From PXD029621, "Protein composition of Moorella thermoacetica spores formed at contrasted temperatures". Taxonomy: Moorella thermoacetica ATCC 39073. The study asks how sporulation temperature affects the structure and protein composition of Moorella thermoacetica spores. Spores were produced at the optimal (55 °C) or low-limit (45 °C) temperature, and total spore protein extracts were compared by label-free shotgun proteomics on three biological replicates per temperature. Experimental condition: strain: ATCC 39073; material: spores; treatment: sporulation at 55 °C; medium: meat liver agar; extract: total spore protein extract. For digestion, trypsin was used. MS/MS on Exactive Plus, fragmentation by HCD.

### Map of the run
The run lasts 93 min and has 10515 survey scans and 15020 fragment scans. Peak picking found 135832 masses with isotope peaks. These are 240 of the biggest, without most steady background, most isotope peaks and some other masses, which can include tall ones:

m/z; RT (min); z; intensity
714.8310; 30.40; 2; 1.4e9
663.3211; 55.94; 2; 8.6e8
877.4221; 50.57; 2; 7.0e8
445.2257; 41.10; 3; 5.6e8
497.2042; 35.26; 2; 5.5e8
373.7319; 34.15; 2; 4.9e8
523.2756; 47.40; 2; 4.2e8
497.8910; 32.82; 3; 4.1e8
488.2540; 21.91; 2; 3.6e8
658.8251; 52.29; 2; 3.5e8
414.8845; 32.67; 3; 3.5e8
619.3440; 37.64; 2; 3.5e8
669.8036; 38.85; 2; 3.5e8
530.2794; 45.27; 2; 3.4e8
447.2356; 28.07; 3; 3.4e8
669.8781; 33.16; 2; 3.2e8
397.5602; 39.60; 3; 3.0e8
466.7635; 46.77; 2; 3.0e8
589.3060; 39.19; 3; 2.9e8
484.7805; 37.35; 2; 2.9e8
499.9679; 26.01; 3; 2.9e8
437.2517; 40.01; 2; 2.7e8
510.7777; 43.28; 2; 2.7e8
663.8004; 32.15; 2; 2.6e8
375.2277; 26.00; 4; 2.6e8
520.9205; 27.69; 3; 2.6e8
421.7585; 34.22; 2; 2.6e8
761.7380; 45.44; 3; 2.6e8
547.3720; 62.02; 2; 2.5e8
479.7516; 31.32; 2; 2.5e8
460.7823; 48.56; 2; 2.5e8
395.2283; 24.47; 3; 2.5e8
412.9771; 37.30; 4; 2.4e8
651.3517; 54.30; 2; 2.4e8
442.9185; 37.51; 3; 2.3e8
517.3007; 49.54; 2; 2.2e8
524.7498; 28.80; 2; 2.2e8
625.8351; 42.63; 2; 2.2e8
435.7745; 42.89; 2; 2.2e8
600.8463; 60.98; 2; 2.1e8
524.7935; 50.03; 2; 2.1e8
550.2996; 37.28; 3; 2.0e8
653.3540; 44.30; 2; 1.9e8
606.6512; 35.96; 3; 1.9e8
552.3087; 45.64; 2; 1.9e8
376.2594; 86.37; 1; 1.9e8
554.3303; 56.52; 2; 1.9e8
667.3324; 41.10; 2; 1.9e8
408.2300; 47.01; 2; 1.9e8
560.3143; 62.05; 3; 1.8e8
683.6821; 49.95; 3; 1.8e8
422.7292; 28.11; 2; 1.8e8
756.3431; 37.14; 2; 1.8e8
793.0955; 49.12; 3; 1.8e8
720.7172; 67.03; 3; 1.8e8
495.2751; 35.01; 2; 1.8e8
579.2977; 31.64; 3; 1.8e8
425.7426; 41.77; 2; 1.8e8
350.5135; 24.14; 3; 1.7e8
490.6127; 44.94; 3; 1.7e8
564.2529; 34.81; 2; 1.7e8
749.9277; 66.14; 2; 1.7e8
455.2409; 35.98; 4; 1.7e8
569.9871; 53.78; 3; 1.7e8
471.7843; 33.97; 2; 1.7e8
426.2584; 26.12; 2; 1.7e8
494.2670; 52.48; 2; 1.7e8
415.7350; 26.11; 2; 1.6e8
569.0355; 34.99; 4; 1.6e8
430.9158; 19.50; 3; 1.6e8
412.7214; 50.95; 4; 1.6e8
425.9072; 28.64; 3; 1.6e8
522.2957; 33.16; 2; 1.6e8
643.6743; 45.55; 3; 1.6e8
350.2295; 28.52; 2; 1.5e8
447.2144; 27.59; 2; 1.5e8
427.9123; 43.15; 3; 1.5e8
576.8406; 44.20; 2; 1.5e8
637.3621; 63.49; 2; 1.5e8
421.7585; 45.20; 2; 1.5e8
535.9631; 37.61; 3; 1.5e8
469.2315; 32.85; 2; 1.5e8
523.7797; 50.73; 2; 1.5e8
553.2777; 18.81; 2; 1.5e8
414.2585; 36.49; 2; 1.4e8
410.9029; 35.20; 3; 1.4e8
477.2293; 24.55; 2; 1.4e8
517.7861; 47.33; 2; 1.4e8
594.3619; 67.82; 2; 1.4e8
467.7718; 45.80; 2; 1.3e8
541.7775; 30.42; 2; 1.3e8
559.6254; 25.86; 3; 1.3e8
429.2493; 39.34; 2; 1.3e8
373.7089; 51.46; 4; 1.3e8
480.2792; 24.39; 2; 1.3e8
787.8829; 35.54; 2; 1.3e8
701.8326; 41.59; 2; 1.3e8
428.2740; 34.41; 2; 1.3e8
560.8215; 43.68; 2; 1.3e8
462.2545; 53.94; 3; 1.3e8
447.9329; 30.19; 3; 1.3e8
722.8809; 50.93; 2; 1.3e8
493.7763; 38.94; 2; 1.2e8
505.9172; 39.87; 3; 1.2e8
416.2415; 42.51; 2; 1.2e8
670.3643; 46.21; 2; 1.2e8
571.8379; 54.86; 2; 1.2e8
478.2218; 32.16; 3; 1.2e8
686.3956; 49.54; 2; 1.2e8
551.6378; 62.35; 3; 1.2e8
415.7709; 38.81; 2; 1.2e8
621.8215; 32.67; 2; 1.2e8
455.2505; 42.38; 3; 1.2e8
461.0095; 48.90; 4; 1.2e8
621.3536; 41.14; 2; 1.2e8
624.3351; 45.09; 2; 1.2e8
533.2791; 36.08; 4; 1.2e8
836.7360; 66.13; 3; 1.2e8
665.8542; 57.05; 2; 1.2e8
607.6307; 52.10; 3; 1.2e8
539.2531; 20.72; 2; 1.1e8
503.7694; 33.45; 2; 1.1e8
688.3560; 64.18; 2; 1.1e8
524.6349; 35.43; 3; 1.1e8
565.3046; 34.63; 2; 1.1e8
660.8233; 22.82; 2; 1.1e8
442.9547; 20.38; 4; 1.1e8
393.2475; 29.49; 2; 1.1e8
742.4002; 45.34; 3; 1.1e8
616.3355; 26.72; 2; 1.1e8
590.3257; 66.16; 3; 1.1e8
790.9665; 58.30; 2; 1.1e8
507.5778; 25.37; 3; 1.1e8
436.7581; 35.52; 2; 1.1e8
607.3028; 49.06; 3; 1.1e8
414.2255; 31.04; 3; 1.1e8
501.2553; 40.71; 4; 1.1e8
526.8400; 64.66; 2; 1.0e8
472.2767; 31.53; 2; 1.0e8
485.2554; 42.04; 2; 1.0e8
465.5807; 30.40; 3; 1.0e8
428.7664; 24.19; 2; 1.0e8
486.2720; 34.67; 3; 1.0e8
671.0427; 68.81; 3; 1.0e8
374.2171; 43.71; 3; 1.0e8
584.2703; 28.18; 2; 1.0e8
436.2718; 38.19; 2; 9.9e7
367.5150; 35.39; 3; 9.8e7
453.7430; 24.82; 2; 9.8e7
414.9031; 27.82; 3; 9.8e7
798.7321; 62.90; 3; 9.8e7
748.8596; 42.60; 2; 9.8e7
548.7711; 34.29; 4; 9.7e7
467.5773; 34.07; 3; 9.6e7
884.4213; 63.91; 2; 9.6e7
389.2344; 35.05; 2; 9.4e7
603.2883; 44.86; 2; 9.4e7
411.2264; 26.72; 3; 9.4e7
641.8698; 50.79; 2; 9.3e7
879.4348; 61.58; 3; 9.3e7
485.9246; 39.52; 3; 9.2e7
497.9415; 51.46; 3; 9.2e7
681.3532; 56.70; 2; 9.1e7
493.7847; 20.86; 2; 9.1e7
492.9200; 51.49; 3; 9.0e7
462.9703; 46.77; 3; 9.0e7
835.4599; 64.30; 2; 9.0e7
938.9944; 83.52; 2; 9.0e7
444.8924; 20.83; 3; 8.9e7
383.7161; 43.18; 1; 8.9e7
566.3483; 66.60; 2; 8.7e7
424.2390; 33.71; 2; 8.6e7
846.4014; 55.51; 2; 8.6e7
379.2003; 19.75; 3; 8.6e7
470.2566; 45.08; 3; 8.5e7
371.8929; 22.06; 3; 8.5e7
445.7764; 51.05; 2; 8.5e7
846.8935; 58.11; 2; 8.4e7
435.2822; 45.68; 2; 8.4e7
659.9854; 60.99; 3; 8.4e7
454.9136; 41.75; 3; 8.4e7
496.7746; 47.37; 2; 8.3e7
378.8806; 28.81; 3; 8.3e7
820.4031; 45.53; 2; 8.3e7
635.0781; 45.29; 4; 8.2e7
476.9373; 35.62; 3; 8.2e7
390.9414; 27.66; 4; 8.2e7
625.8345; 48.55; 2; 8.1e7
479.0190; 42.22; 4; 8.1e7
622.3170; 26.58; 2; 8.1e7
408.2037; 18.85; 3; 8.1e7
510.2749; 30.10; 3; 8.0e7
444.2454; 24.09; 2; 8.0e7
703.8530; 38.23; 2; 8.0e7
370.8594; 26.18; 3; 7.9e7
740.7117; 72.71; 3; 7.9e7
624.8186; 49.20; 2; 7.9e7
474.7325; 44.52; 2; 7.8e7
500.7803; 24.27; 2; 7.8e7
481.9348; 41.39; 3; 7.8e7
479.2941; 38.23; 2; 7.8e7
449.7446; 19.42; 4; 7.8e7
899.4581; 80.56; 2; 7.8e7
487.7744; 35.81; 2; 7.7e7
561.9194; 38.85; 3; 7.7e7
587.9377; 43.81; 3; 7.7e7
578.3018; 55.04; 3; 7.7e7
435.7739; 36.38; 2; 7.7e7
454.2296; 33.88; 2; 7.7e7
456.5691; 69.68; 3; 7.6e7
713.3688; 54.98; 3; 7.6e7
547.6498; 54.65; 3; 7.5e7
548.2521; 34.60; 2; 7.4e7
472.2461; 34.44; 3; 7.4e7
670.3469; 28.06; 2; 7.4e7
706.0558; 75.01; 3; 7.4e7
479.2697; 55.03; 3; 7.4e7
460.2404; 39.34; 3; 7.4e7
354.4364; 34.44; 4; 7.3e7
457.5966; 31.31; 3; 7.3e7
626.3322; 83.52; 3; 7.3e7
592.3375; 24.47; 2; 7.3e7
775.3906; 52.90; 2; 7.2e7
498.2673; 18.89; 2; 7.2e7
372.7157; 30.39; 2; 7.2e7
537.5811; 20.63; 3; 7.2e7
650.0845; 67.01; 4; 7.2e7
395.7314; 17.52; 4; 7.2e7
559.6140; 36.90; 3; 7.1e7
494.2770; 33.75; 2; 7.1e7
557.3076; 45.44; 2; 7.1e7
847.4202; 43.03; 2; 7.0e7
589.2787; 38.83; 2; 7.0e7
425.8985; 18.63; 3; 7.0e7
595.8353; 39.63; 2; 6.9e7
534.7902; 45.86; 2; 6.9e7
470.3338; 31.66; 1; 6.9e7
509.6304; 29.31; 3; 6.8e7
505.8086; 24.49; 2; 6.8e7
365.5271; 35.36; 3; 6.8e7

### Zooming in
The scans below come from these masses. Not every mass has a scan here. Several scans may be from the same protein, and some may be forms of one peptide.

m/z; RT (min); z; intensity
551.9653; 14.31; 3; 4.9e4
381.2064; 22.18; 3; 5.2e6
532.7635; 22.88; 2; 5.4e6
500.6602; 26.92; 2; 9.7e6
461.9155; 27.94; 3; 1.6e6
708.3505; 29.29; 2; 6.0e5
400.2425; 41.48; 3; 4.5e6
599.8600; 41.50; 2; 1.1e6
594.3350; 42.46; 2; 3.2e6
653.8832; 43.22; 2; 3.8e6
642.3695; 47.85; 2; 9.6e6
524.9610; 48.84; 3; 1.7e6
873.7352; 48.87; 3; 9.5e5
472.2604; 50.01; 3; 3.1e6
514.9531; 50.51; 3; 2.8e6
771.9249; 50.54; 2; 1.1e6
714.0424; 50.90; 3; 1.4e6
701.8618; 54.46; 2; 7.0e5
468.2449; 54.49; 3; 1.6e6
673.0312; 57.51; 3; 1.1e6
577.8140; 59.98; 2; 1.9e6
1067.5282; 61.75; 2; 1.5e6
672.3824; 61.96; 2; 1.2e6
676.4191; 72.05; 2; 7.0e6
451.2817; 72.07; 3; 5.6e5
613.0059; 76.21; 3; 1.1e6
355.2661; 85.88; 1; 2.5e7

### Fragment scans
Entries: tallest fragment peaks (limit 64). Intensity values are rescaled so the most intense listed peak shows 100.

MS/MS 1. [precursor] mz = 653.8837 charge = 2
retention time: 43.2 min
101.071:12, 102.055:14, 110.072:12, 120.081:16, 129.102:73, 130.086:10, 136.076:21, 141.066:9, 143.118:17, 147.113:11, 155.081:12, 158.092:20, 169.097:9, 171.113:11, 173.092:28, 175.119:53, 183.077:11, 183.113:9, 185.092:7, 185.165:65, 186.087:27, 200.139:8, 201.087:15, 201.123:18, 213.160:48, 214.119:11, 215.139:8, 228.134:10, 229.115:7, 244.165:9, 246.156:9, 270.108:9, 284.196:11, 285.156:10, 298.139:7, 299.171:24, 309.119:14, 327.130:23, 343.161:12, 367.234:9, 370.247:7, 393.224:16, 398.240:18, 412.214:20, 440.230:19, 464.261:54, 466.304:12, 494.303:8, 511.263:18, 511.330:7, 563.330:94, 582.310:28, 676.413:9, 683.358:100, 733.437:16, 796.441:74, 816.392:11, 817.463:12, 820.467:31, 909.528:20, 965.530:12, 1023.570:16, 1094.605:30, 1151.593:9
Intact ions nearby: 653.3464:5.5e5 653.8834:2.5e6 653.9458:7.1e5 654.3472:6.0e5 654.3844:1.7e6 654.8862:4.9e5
Ranked matches: {"LVANLITAAGAHR": 0.99}
Protein: Ribose-phosphate pyrophosphokinase (prs, Q2RMC4)
Fragment matches:
- y1, 175.119
- y6, 582.310
- y7, 683.358
- y8, 796.441
- y9, 909.528
- y10, 1023.570
- y11, 1094.605
- b2, 213.160
- b3, 284.196
- b4, 398.240
- y1-NH3, 158.092
- a2, 185.165
- a4, 370.247
- int(VAN), 285.156
- int(ANL), 299.171
- Imm-H, 110.072

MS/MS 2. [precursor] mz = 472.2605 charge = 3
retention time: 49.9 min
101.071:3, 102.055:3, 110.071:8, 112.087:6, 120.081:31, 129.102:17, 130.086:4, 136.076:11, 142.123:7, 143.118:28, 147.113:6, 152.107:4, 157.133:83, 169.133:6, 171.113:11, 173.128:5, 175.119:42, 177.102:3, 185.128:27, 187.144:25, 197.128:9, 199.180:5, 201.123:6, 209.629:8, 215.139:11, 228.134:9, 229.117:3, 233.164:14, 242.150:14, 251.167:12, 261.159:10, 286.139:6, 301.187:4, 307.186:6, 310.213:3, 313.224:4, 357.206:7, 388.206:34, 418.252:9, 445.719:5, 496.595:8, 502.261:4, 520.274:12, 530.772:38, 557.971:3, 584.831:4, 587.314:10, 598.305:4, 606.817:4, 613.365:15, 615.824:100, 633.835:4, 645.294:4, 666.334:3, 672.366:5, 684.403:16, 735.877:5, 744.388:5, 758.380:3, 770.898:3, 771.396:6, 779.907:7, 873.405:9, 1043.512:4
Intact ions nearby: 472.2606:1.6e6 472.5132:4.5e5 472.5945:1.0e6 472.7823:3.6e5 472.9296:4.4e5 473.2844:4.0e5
Ranked matches: {"ALGLGIDLEDSRR": 0.99}
Protein: Cytidylate kinase (cmk, Q2RIU5)
Fragment matches:
- y1, 175.119
- y3, 418.252
- y3(2+), 209.629
- y6(2+), 388.206
- y7(2+), 445.719
- y8(2+), 502.261
- y9(2+), 530.772
- y10(2+), 587.314
- y11(2+), 615.824
- y12(2+), 672.366
- b2, 185.128
- b3, 242.150
- y5-NH3, 645.294
- y6-NH3, 758.380
- y7-NH3, 873.405
- y9-NH3, 1043.512
- y11-H2O(2+), 606.817
- a2, 157.133
- int(LG-CO), 143.118
- int(LG), 171.113
- int(ID-CO), 201.123
- int(GLG), 228.134
- int(ID), 229.117
- int(GID), 286.139
- Imm-E, 102.055
- Imm-R-NH3, 112.087

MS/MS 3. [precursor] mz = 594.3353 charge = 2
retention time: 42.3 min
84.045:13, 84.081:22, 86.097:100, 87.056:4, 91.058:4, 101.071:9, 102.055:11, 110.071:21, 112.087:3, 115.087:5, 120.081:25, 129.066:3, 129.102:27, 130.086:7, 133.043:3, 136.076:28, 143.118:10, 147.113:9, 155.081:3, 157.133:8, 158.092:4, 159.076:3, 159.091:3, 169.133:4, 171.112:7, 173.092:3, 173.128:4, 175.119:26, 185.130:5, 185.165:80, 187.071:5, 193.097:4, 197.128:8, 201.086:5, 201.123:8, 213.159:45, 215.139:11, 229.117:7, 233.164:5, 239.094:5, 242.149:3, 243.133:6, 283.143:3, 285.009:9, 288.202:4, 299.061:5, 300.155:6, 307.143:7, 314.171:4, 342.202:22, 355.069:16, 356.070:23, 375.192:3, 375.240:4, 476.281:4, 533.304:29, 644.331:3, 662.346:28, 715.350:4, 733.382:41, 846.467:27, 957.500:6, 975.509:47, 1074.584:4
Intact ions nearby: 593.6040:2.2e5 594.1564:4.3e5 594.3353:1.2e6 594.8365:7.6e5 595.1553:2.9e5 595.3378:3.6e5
Ranked matches: {"LVELAEGTSIR": 0.99}
Protein: Cytidylate kinase (cmk, Q2RIU5)
Fragment matches:
- y1, 175.119
- y2, 288.202
- y4, 476.281
- y5, 533.304
- y6, 662.346
- y7, 733.382
- y8, 846.467
- y9, 975.509
- y10, 1074.584
- b2, 213.159
- b3, 342.202
- y1-NH3, 158.092
- y6-H2O, 644.331
- y9-H2O, 957.500
- a2, 185.165
- int(LA-CO), 157.133
- int(GT), 159.076
- int(AE-CO), 173.092
- int(SI-CO), 173.128
- int(LA), 185.130
- int(EG), 187.071
- int(AE), 201.086
- int(SI), 201.123
- int(EL-CO), 215.139
- int(VE), 229.117
- int(EL), 243.133
- int(ELA), 314.171
- Imm-E-H2O, 84.045
- Imm-L/I, 86.097
- Imm-E, 102.055
- Imm-R-NH3, 112.087

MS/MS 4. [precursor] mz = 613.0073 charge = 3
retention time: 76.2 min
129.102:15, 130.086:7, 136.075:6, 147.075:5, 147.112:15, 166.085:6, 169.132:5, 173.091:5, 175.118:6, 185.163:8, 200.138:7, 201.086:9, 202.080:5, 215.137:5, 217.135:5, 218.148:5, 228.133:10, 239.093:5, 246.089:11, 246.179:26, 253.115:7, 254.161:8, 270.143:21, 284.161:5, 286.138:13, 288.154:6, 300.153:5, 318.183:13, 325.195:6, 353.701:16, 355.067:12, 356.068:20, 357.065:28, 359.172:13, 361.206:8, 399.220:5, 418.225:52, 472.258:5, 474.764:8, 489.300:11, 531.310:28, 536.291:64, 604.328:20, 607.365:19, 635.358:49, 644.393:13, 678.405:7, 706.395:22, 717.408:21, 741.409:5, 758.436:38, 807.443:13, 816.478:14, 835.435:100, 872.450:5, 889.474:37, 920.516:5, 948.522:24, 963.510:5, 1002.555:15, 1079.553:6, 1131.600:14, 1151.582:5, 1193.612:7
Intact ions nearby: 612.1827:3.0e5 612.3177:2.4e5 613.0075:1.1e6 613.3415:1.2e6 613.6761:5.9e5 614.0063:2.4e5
Ranked matches: {"RPAPNVAEIMNLIGDVK": 0.99}
Protein: Ribose-phosphate pyrophosphokinase (prs, Q2RMC4)
Fragment matches:
- y1, 147.112
- y2, 246.179
- y3, 361.206
- y4, 418.225
- y5, 531.310
- y6, 644.393
- y7, 758.436
- y8, 889.474
- y9, 1002.555
- y10, 1131.600
- b2, 254.161
- b3, 325.195
- b5, 536.291
- b6, 635.358
- b6(2+), 318.183
- b7, 706.395
- b7(2+), 353.701
- b8, 835.435
- b9, 948.522
- b9(2+), 474.764
- b10, 1079.553
- b11, 1193.612
- y1-H2O, 129.102
- y1-NH3, 130.086
- y7-NH3, 741.409
- y8-NH3, 872.450
- a6, 607.365
- a8, 807.443
- int(AE-CO), 173.091
- int(NL-CO), 200.138
- int(AE), 201.086
- int(NL), 228.133
- int(MN), 246.089
- int(IGD), 286.138
- int(VAE), 300.153
- int(IMN), 359.172
- int(LIGD), 399.220
- int(IMNL), 472.258

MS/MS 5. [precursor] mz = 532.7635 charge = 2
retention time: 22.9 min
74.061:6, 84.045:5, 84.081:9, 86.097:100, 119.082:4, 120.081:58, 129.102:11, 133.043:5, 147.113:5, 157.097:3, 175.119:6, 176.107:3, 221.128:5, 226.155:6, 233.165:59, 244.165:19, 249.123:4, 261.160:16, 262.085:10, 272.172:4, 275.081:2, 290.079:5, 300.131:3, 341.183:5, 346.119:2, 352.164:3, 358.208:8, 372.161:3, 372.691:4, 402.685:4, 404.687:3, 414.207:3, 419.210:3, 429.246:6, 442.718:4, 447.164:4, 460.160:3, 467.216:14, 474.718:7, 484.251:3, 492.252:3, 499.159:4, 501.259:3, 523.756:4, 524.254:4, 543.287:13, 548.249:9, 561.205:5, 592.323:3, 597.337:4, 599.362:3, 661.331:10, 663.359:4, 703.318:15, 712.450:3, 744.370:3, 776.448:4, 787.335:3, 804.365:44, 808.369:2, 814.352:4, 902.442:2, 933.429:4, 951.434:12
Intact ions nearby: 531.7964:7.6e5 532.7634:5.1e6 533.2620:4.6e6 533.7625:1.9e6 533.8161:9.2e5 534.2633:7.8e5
Ranked matches: {"IFTC(+57.02)NANPK": 0.99}
Protein: Ribose-phosphate pyrophosphokinase (prs, Q2RMC4)
Fragment matches:
- y1, 147.113
- y2, 244.165
- y3, 358.208
- y4, 429.246
- y5, 543.287
- y6, 703.318
- y6(2+), 352.164
- y7, 804.365
- y7(2+), 402.685
- y8, 951.434
- b2, 261.160
- y1-H2O, 129.102
- y2-H2O, 226.155
- y3-NH3, 341.183
- y7-NH3, 787.335
- y8-H2O, 933.429
- y8-H2O(2+), 467.216
- a2, 233.165
- p-H2O(2+), 523.756
- p-NH3(2+), 524.254
- int(FT-CO), 221.128
- int(FT), 249.123
- int(TC(+57.02)), 262.085
- int(C(+57.02)N), 275.081
- int(NAN), 300.131
- int(C(+57.02)NA), 346.119
- int(TC(+57.02)NA), 447.164
- int(C(+57.02)NAN), 460.160
- Imm-T, 74.061
- Imm-K-NH3, 84.081
- Imm-L/I, 86.097
- Imm-F, 120.081
- Imm-C(cam), 133.043

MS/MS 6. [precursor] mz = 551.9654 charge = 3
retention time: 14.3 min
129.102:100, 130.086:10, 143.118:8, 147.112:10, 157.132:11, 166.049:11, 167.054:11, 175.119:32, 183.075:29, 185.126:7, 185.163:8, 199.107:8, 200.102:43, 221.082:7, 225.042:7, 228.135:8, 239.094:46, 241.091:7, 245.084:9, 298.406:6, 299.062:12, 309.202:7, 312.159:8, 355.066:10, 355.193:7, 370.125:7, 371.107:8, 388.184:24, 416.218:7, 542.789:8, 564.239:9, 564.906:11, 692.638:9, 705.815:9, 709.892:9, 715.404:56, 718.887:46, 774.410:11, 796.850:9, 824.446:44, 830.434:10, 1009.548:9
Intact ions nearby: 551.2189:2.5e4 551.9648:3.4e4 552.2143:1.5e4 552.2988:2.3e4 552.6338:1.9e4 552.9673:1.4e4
Ranked matches: none found

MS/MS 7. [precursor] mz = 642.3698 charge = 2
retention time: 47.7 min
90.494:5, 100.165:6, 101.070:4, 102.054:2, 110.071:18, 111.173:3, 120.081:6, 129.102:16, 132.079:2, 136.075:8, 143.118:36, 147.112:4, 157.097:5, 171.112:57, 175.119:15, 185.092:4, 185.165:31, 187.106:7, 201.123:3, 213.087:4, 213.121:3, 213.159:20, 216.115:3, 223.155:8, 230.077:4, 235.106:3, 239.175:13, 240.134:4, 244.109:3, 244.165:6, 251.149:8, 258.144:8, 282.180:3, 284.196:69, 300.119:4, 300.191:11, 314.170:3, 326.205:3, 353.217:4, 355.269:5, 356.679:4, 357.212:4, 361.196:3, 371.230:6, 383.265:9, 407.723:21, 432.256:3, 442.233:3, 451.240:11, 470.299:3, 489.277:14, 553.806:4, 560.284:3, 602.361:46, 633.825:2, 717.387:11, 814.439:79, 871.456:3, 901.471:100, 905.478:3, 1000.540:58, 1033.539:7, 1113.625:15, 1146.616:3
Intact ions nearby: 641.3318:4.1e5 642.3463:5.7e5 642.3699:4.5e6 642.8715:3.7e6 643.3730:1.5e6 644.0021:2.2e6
Ranked matches: {"AVIVSPDLGGVTR": 0.99}
Protein: Ribose-phosphate pyrophosphokinase (prs, Q2RMC4)
Fragment matches:
- y1, 175.119
- y4, 432.256
- y5, 489.277
- y6, 602.361
- y7, 717.387
- y8, 814.439
- y8(2+), 407.723
- y9, 901.471
- y9(2+), 451.240
- y10, 1000.540
- y11, 1113.625
- b2, 171.112
- b3, 284.196
- b4, 383.265
- b5, 470.299
- y9-H2O(2+), 442.233
- a2, 143.118
- a4, 355.269
- int(GV-CO), 129.102
- int(GV), 157.097
- int(SP), 185.092
- int(VI-CO), 185.165
- int(VS), 187.106
- int(VT), 201.123
- int(PD), 213.087
- int(VI), 213.159
- int(GVT-H2O), 240.134
- int(GVT), 258.144
- int(IVS-H2O), 282.180
- int(SPD), 300.119
- int(IVS), 300.191

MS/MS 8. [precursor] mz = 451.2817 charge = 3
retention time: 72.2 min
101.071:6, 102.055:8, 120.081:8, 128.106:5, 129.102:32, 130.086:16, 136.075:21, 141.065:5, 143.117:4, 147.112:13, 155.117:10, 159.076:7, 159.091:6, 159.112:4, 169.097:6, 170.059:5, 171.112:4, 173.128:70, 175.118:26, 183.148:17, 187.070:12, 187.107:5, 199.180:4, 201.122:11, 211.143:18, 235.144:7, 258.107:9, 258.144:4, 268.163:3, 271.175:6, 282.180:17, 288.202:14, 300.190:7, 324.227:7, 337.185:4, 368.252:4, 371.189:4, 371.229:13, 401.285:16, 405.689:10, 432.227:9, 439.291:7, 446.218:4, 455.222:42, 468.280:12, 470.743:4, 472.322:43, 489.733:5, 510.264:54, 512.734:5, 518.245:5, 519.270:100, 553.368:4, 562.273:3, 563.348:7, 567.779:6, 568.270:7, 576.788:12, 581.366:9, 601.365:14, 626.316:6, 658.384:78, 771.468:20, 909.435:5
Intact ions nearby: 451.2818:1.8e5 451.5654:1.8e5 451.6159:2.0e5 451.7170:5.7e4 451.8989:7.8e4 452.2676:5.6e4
Ranked matches: {"LSVAPLLGEAIIR": 0.99}
Protein: Ribose-phosphate pyrophosphokinase (prs, Q2RMC4)
Fragment matches:
- y1, 175.118
- y2, 288.202
- y3, 401.285
- y4, 472.322
- y5, 601.365
- y6, 658.384
- y7, 771.468
- b2, 201.122
- b3, 300.190
- b4, 371.229
- b5, 468.280
- b6, 581.366
- y2-NH3, 271.175
- b3-H2O, 282.180
- b6-H2O, 563.348
- a2, 173.128
- a6, 553.368
- int(VA-CO), 143.117
- int(GE-CO), 159.076
- int(SV-CO), 159.112
- int(AP), 169.097
- int(VA), 171.112
- int(PL-CO), 183.148
- int(GE), 187.070
- int(SV), 187.107
- int(PL), 211.143
- int(GEA), 258.107
- int(SVA), 258.144
- int(VAP), 268.163
- int(PLL), 324.227
- int(LGEA), 371.189
- Imm-E, 102.055

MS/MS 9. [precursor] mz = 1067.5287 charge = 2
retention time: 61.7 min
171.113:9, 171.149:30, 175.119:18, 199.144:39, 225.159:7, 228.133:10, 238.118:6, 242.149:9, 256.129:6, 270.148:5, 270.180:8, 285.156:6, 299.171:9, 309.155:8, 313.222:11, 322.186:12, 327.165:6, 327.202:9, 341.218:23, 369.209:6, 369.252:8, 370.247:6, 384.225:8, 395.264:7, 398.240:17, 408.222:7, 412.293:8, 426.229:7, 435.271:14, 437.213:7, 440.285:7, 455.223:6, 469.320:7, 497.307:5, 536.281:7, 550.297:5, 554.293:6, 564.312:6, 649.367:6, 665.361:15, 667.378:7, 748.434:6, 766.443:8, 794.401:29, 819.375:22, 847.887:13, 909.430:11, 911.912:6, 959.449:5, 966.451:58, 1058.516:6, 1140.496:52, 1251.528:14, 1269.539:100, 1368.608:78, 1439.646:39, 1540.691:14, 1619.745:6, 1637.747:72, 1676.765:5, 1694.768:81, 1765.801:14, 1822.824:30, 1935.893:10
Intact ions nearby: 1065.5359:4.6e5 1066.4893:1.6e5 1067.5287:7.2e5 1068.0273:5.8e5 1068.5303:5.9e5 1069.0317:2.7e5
Ranked matches: {"VVLGAGPAAVE(+57.02)M(+15.99)GDETELFR": 0.70, "anything else": 0.30}
Protein: Corrinoid/iron-sulfur protein large subunit (acsC_1, A0A1J5NYK7, Neomoorella thermoacetica), if the peptide is right
Fragment matches:
- y1, 175.119
- y2, 322.186
- y3, 435.271
- y4, 564.312
- y5, 665.361
- y6, 794.401
- y7, 909.430
- y8, 966.451
- y13, 1540.691
- y14, 1637.747
- y14(2+), 819.375
- y15, 1694.768
- y15(2+), 847.887
- y16, 1765.801
- y17, 1822.824
- y17(2+), 911.912
- y18, 1935.893
- b2, 199.144
- b4, 369.252
- b5, 440.285
- b6, 497.307
- y14-H2O, 1619.745
- y15-H2O, 1676.765
- y18-H2O(2+), 959.449
- a2, 171.149
- a5, 412.293
- p-H2O(2+), 1058.516
- int(LG), 171.113
- int(LGA), 242.149
- int(VLG), 270.180
- int(LGAG), 299.171
- int(VLGA), 341.218

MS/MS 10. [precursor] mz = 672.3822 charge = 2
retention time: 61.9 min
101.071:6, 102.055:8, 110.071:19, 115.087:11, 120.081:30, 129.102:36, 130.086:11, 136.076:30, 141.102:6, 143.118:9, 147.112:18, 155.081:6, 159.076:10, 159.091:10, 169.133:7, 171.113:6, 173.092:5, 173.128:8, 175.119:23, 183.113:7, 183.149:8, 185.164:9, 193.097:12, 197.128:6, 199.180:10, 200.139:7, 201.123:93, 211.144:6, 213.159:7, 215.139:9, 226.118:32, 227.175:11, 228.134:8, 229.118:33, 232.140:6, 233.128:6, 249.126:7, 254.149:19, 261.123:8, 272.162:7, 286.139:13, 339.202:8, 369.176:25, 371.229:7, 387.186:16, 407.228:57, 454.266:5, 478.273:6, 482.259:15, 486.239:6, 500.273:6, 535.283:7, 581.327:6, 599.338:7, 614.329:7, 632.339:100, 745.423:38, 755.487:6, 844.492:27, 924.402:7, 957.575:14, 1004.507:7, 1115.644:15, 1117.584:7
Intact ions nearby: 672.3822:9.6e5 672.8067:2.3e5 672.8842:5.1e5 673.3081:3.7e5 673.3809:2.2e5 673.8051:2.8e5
Ranked matches: {"DIGTLVLPGAPYK": 0.99}
Protein: Cytidylate kinase (cmk, Q2RIU5)
Fragment matches:
- y1, 147.112
- y3, 407.228
- y5, 535.283
- y6, 632.339
- y7, 745.423
- y8, 844.492
- y9, 957.575
- y11, 1115.644
- b2, 229.118
- b3, 286.139
- b4, 387.186
- b5, 500.273
- b6, 599.338
- y1-H2O, 129.102
- y1-NH3, 130.086
- b4-H2O, 369.176
- b5-H2O, 482.259
- b6-H2O, 581.327
- a2, 201.123
- int(IG-CO), 143.118
- int(PG), 155.081
- int(GT), 159.076
- int(IG), 171.113
- int(LP-CO), 183.149
- int(LV-CO), 185.164
- int(TL-H2O), 197.128
- int(LP), 211.144
- int(LV), 213.159
- int(TL), 215.139
- int(PGA), 226.118
- int(PY-CO), 233.128
- int(IGT-H2O), 254.149
- int(PY), 261.123
- int(IGT), 272.162
- int(LPGA), 339.202
- int(GTLV), 371.229
- Imm-Y, 136.076

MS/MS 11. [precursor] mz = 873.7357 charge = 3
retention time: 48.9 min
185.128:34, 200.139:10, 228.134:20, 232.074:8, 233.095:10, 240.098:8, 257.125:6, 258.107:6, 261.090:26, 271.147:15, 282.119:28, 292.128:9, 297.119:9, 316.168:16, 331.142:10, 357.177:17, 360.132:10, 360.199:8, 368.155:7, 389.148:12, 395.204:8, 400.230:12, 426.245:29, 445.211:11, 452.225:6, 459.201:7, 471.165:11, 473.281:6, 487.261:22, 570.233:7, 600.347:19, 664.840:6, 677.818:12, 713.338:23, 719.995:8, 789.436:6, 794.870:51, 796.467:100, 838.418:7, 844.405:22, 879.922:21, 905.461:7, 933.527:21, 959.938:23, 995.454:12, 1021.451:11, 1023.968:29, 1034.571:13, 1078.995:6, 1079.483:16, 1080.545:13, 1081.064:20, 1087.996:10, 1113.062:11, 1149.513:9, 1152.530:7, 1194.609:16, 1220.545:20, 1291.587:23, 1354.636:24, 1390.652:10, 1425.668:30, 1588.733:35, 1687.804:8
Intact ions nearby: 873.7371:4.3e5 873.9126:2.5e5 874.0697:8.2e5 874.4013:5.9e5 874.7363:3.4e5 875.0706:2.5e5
Ranked matches: {"ALMEQGAC(+57.02)AVYAC(+57.02)C(+57.02)THPVLSGPAR": 0.99}
Protein: Ribose-phosphate pyrophosphokinase (prs, Q2RMC4)
Fragment matches:
- y4, 400.230
- y5, 487.261
- y6, 600.347
- y8, 796.467
- y9, 933.527
- y10, 1034.571
- y11, 1194.609
- y12, 1354.636
- y12(2+), 677.818
- y13, 1425.668
- y13(2+), 713.338
- y14, 1588.733
- y14(2+), 794.870
- y15, 1687.804
- y15(2+), 844.405
- y16(2+), 879.922
- y17(2+), 959.938
- y18(2+), 995.454
- y19(2+), 1023.968
- y20(2+), 1087.996
- b2, 185.128
- b3, 316.168
- b4, 445.211
- y20-H2O(2+), 1078.995
- y20-NH3(2+), 1079.483
- int(AC(+57.02)), 232.074
- int(ME-CO), 233.095
- int(EQ-H2O), 240.098
- int(QGA), 257.125
- int(EQ), 258.107
- int(ME), 261.090
- int(C(+57.02)AV), 331.142
- int(GAC(+57.02)A), 360.132
- int(MEQ), 389.148

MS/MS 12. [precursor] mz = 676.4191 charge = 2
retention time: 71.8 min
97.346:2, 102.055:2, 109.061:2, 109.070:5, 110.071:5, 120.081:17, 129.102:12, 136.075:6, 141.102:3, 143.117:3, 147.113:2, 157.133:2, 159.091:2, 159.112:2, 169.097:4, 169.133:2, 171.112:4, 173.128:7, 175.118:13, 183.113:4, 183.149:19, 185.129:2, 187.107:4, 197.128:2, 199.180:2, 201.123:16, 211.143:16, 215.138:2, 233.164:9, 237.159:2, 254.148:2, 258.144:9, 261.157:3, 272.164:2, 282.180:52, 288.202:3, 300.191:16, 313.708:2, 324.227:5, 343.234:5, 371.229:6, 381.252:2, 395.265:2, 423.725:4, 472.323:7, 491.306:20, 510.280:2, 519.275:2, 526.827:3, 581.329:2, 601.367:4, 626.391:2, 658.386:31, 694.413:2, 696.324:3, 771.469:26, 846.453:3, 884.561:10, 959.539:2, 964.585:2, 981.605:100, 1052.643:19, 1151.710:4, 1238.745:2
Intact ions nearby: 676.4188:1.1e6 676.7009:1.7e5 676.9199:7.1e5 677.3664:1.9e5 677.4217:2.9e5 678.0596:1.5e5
The same neutral mass as scan 8, at another charge and at about the same time. The peaks in common include that scan's b3, b4, y1, y2, y4, y5, y6 and y7.
Ranked matches: {"LSVAPLLGEAIIR": 0.99}
Protein: Ribose-phosphate pyrophosphokinase (prs, Q2RMC4)
Fragment matches:
- y1, 175.118
- y2, 288.202
- y4, 472.323
- y5, 601.367
- y6, 658.386
- y7, 771.469
- y8, 884.561
- y9, 981.605
- y9(2+), 491.306
- y10, 1052.643
- y10(2+), 526.827
- y11, 1151.710
- y12, 1238.745
- b2, 201.123
- b3, 300.191
- b4, 371.229
- y9-NH3, 964.585
- b2-H2O, 183.113
- b3-H2O, 282.180
- a2, 173.128
- a4, 343.234
- int(AP-CO), 141.102
- int(VA-CO), 143.117
- int(AI-CO), 157.133
- int(SV-CO), 159.112
- int(AP), 169.097
- int(VA), 171.112
- int(PL-CO), 183.149
- int(AI), 185.129
- int(SV), 187.107
- int(PL), 211.143
- int(SVA), 258.144
- int(PLL), 324.227
- int(VAPL), 381.252
- int(APLL), 395.265
- int(PLLGEA), 581.329
- Imm-E, 102.055

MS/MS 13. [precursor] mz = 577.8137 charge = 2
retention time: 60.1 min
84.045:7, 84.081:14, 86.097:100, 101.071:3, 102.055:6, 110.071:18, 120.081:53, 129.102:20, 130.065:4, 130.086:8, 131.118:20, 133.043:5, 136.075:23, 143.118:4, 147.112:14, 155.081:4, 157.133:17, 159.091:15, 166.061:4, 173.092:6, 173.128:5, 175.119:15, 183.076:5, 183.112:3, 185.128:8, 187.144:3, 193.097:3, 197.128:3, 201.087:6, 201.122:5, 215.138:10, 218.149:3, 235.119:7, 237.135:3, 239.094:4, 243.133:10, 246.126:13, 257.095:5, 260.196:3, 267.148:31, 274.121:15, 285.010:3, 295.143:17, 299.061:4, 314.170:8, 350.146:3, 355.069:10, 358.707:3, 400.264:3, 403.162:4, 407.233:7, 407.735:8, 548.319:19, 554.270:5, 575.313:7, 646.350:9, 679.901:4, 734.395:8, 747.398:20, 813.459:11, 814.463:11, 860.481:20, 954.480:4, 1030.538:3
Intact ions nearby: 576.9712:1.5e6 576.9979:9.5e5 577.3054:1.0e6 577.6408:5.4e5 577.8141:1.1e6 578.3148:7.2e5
Ranked matches: {"FFLTASLAER": 0.99}
Protein: Cytidylate kinase (cmk, Q2RIU5)
Fragment matches:
- y1, 175.119
- y5, 575.313
- y6, 646.350
- y7, 747.398
- y8, 860.481
- b2, 295.143
- a2, 267.148
- int(LAE), 314.170
- Imm-E-H2O, 84.045
- Imm-L/I, 86.097
- Imm-E, 102.055
- Imm-F, 120.081

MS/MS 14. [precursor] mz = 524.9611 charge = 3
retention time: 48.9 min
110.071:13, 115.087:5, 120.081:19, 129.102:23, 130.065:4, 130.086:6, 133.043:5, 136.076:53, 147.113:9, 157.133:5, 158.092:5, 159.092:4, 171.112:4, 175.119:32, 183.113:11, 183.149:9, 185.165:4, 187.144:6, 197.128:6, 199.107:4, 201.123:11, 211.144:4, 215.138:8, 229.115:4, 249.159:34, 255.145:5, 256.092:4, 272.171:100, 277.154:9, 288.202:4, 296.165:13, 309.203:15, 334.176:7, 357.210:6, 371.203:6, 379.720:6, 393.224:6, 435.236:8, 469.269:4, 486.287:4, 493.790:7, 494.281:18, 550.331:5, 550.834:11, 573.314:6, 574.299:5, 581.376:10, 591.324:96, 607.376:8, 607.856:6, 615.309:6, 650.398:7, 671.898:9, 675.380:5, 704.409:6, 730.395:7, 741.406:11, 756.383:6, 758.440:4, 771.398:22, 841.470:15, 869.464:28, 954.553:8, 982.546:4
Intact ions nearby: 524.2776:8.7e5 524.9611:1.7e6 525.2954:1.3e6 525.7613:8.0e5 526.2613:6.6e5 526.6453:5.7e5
Ranked matches: {"ITRPLC(+57.02)QLPTAFR": 0.99}
Protein: Peptidase M20 domain-containing protein 2 (Moth_2292, Q2RG60)
Fragment matches:
- y1, 175.119
- y3, 393.224
- y5, 591.324
- y5(2+), 296.165
- y6, 704.409
- y12(2+), 730.395
- b2, 215.138
- b5, 581.376
- b6, 741.406
- b6(2+), 371.203
- b7, 869.464
- b7(2+), 435.236
- b8, 982.546
- y1-NH3, 158.092
- y5-H2O, 573.314
- y5-NH3, 574.299
- b2-H2O, 197.128
- a2, 187.144
- a7, 841.470
- a8, 954.553
- Imm-F, 120.081
- Imm-C(cam), 133.043

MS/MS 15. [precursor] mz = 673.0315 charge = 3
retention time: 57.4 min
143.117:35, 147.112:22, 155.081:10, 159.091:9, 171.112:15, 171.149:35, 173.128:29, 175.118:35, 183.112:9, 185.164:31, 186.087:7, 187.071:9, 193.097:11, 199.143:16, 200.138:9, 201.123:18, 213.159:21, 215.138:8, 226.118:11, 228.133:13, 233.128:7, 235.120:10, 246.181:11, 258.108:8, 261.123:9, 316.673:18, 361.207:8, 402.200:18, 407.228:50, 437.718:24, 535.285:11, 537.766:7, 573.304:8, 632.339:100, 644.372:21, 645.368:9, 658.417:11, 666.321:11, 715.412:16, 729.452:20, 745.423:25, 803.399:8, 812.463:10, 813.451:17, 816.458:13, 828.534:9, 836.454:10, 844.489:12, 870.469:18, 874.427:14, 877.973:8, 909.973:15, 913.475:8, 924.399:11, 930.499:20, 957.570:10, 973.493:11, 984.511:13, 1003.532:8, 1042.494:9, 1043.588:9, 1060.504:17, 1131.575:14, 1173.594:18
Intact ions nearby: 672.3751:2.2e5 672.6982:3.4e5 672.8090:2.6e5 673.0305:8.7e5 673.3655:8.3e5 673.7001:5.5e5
Compared with scan 10, this peptide measures about 673.32 Da heavier. Shared peaks include scan 10's y1, y3, y5, y6, y7, y8 and y9. Shifted by that mass: scan 10's b4 to 1060.504 (b10 here), b5 to 1173.594 (b11 here).
Ranked matches: {"VVM(+15.99)DGRDIGTLVLPGAPYK": 0.99}
Protein: Cytidylate kinase (cmk, Q2RIU5)
Fragment matches:
- y1, 147.112
- y3, 407.228
- y5, 535.285
- y6, 632.339
- y6(2+), 316.673
- y7, 745.423
- y8, 844.489
- y9, 957.570
- y16(2+), 836.454
- y17(2+), 909.973
- b2, 199.143
- b10, 1060.504
- b11, 1173.594
- y17-CH4SO(2+), 877.973
- b10-H2O, 1042.494
- a2, 171.149
- int(PGA), 226.118

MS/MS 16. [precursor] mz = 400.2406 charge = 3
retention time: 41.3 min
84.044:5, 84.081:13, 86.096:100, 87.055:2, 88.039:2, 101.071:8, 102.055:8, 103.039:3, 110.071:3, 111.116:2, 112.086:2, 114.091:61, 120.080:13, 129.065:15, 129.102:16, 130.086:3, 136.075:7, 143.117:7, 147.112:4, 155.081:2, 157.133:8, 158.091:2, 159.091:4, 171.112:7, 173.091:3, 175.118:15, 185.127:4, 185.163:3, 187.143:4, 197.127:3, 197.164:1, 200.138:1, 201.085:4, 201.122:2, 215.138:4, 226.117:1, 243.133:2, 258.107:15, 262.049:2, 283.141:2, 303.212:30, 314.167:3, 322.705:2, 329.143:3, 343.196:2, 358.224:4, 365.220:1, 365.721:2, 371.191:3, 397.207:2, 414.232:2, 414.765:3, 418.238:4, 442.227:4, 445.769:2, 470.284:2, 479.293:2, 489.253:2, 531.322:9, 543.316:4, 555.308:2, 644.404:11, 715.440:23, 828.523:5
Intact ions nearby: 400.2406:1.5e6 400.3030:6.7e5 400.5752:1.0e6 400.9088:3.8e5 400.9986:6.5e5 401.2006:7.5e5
Ranked matches: {"IGAEIAIIDKR": 0.90}
Protein: Ribose-phosphate pyrophosphokinase (prs, Q2RMC4)
Fragment matches:
- y1, 175.118
- y2, 303.212
- y3, 418.238
- y4, 531.322
- y5, 644.404
- y5(2+), 322.705
- y6, 715.440
- y6(2+), 358.224
- y7, 828.523
- y7(2+), 414.765
- y10(2+), 543.316
- b2, 171.112
- b4, 371.191
- b6, 555.308
- y1-NH3, 158.091
- y8-H2O(2+), 470.284
- a2, 143.117
- a4, 343.196
- int(GA-CO), 101.071
- int(GA), 129.065
- int(IA-CO), 157.133
- int(AE-CO), 173.091
- int(IA), 185.127
- int(AE), 201.085
- int(EI-CO), 215.138
- int(EI), 243.133
- int(GAE), 258.107
- int(AEI), 314.167
- Imm-E-H2O, 84.044
- Imm-K-NH3, 84.081
- Imm-L/I, 86.096
- Imm-D, 88.039
- Imm-E, 102.055
- Imm-R-NH3, 112.086

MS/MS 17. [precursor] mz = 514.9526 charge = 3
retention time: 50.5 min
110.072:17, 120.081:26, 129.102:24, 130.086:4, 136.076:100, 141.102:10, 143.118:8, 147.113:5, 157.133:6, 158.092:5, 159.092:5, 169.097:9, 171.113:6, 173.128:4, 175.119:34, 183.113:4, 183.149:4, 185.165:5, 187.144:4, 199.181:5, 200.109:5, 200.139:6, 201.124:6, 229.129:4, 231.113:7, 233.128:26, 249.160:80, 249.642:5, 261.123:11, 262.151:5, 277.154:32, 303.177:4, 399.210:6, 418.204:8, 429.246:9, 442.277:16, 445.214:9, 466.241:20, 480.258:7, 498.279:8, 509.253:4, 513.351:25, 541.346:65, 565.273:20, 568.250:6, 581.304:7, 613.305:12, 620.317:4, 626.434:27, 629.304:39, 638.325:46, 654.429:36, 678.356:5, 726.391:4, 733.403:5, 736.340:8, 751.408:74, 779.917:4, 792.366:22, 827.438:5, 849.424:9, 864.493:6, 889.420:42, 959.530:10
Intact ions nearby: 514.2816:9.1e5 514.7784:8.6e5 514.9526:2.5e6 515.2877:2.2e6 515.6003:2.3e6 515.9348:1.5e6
Ranked matches: {"RITAVIPYYGYAR": 0.99}
Protein: Ribose-phosphate pyrophosphokinase (prs, Q2RMC4)
Fragment matches:
- y1, 175.119
- y4, 466.241
- y5, 629.304
- y6, 792.366
- y7, 889.420
- y7(2+), 445.214
- b4, 442.277
- b5, 541.346
- b6, 654.429
- y1-NH3, 158.092
- y2-NH3, 229.129
- a5, 513.351
- a6, 626.434
- Imm-Y, 136.076
Probably mixed in: EFATHPALIFQDR/3 at m/z 515.60, with y3 418.204, y4 565.273, y5 678.356, y8 959.530

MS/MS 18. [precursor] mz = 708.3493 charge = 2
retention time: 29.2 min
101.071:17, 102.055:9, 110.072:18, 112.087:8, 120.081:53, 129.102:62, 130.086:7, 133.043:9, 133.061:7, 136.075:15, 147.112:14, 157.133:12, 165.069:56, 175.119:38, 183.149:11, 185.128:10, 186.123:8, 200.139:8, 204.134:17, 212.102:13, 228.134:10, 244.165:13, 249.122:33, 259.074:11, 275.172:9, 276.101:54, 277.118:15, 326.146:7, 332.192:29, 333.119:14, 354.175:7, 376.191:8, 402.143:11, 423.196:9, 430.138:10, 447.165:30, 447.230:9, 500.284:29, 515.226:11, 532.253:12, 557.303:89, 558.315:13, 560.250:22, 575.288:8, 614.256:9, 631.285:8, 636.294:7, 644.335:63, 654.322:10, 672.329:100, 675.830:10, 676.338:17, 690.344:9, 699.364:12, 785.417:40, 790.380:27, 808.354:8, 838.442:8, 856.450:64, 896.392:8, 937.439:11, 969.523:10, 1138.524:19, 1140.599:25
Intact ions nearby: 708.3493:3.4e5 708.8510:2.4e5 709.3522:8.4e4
Ranked matches: {"M(+15.99)QGNIAIDGPAGAGK": 0.99}
Protein: Cytidylate kinase (cmk, Q2RIU5)
Fragment matches:
- y1, 147.112
- y2, 204.134
- y3, 275.172
- y4, 332.192
- y6, 500.284
- y7, 557.303
- y8, 672.329
- y9, 785.417
- y10, 856.450
- y13, 1140.599
- b2, 276.101
- b3, 333.119
- b4, 447.165
- b5, 560.250
- b6, 631.285
- y1-H2O, 129.102
- y1-NH3, 130.086
- y2-H2O, 186.123
- y8-H2O, 654.322
- y10-H2O, 838.442
- b2-CH4SO, 212.102
- b2-NH3, 259.074
- b4-NH3, 430.138
- b6-NH3, 614.256
- a5, 532.253
- int(IA-CO), 157.133
- int(IA), 185.128
- int(NI-CO), 200.139
- int(NI), 228.134
- int(PAGAG), 354.175
- Imm-Q, 101.071

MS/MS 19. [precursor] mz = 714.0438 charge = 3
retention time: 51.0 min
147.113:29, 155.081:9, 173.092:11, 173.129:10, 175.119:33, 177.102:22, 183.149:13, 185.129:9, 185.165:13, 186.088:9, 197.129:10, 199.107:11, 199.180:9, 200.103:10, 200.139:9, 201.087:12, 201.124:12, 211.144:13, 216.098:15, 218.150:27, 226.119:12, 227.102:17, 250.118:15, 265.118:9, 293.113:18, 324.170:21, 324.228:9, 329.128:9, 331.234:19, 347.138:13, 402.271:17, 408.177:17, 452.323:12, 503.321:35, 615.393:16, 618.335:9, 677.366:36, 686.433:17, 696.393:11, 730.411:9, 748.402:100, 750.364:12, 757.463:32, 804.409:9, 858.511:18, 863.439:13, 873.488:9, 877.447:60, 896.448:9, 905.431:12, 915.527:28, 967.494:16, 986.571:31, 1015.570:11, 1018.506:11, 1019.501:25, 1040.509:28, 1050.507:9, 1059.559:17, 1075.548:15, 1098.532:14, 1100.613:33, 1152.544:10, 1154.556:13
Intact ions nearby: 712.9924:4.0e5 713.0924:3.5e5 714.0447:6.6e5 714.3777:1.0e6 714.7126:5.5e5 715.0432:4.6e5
Ranked matches: {"KPLLYAATGANYEAMTNLAK": 0.99}
Protein: Corrinoid/iron-sulfur protein large subunit (acsC_1, A0A1J5NYK7, Neomoorella thermoacetica)
Fragment matches:
- y1, 147.113
- y2, 218.150
- y3, 331.234
- y6, 677.366
- y7, 748.402
- y8, 877.447
- y9, 1040.509
- y10, 1154.556
- b4, 452.323
- b5, 615.393
- b7, 757.463
- b8, 858.511
- b9, 915.527
- b10, 986.571
- b11, 1100.613
- y2-H2O, 200.139
- y2-NH3, 201.124
- b17-H2O(2+), 896.448
- int(AT-H2O), 155.081
- int(AT), 173.092
- int(PL-CO), 183.149
- int(LA), 185.129
- int(AN), 186.088
- int(EA), 201.087
- int(PL), 211.144
- int(TN), 216.098
- int(YE-CO), 265.118
- int(YE), 293.113
- int(PLL), 324.228
- int(MTN-H2O), 329.128
- int(MTN), 347.138

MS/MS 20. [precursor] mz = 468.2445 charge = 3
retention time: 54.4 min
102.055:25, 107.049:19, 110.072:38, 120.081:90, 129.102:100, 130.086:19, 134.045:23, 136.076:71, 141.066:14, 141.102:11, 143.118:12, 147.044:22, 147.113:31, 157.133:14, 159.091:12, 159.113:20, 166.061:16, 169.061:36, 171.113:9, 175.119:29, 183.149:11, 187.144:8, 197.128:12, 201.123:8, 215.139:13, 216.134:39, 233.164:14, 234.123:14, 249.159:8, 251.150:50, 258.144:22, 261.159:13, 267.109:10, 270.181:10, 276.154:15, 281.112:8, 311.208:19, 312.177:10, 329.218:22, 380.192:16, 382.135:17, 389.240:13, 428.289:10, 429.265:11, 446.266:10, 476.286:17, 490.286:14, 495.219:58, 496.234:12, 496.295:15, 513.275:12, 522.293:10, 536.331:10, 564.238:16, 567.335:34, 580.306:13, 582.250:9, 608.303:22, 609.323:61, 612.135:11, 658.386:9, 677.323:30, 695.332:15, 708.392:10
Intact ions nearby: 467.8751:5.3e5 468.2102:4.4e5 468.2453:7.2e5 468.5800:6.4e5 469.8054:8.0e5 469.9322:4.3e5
Ranked matches: {"IHEDLSVSKLFD": 0.99}
Protein: Ribose-phosphate pyrophosphokinase (prs, Q2RMC4)
Fragment matches:
- y1, 134.045
- y2, 281.112
- y4, 522.293
- y5, 609.323
- y6, 708.392
- b2, 251.150
- b3, 380.192
- b4, 495.219
- b5, 608.303
- b6, 695.332
- b6-H2O, 677.323
- a5, 580.306
- int(SKL-H2O), 311.208
- int(SKL), 329.218
- int(HED), 382.135
- int(VSKL), 428.289
- int(SKLF), 476.286
- Imm-E, 102.055
- Imm-H, 110.072
- Imm-F, 120.081

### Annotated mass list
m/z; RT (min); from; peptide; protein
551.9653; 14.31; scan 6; no label; -
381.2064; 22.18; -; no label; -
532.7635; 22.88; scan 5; IFTC(+57.02)NANPK; prs
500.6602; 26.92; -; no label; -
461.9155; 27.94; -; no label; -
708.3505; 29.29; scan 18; M(+15.99)QGNIAIDGPAGAGK; cmk
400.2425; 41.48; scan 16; IGAEIAIIDKR; prs
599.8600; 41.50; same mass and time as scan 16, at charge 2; IGAEIAIIDKR; prs
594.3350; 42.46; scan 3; LVELAEGTSIR; cmk
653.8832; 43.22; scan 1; LVANLITAAGAHR; prs
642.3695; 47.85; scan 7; AVIVSPDLGGVTR; prs
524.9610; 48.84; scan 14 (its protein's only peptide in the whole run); ITRPLC(+57.02)QLPTAFR; Peptidase M20 domain-containing protein 2 (Q2RG60) (rests on one peptide)
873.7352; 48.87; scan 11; ALMEQGAC(+57.02)AVYAC(+57.02)C(+57.02)THPVLSGPAR; prs
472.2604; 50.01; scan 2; ALGLGIDLEDSRR; cmk
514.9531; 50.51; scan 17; RITAVIPYYGYAR; prs
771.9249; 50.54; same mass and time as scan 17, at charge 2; RITAVIPYYGYAR; prs
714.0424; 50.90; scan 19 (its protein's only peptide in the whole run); KPLLYAATGANYEAMTNLAK; Corrinoid/iron-sulfur protein large subunit (A0A1J5NYK7) (rests on one peptide)
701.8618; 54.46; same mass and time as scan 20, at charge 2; IHEDLSVSKLFD; prs
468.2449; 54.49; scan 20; IHEDLSVSKLFD; prs
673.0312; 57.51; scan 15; VVM(+15.99)DGRDIGTLVLPGAPYK; cmk
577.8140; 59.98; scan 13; FFLTASLAER; cmk
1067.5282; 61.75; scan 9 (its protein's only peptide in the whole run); VVLGAGPAAVE(+57.02)M(+15.99)GDETELFR (uncertain); Corrinoid/iron-sulfur protein large subunit (A0A1J5NYK7), if the peptide is right (rests on one peptide)
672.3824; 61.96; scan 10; DIGTLVLPGAPYK; cmk
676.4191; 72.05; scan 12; LSVAPLLGEAIIR; prs
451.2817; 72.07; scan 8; LSVAPLLGEAIIR; prs
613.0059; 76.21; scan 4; RPAPNVAEIMNLIGDVK; prs
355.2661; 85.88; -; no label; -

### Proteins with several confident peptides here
- Scans 1, 4, 5, 7, 8, 11, 12, 16, 17 and 20: 9 peptides of Ribose-phosphate pyrophosphokinase (prs, Q2RMC4). These scans cover residues 17-25, 95-107, 122-134, 174-186, 194-221, 244-267 and 298-322 of its 322 residues.
- Scans 2, 3, 10, 13, 15 and 18: 6 peptides of Cytidylate kinase (cmk, Q2RIU5). These scans cover residues 5-19, 48-71 and 128-156 of its 229 residues.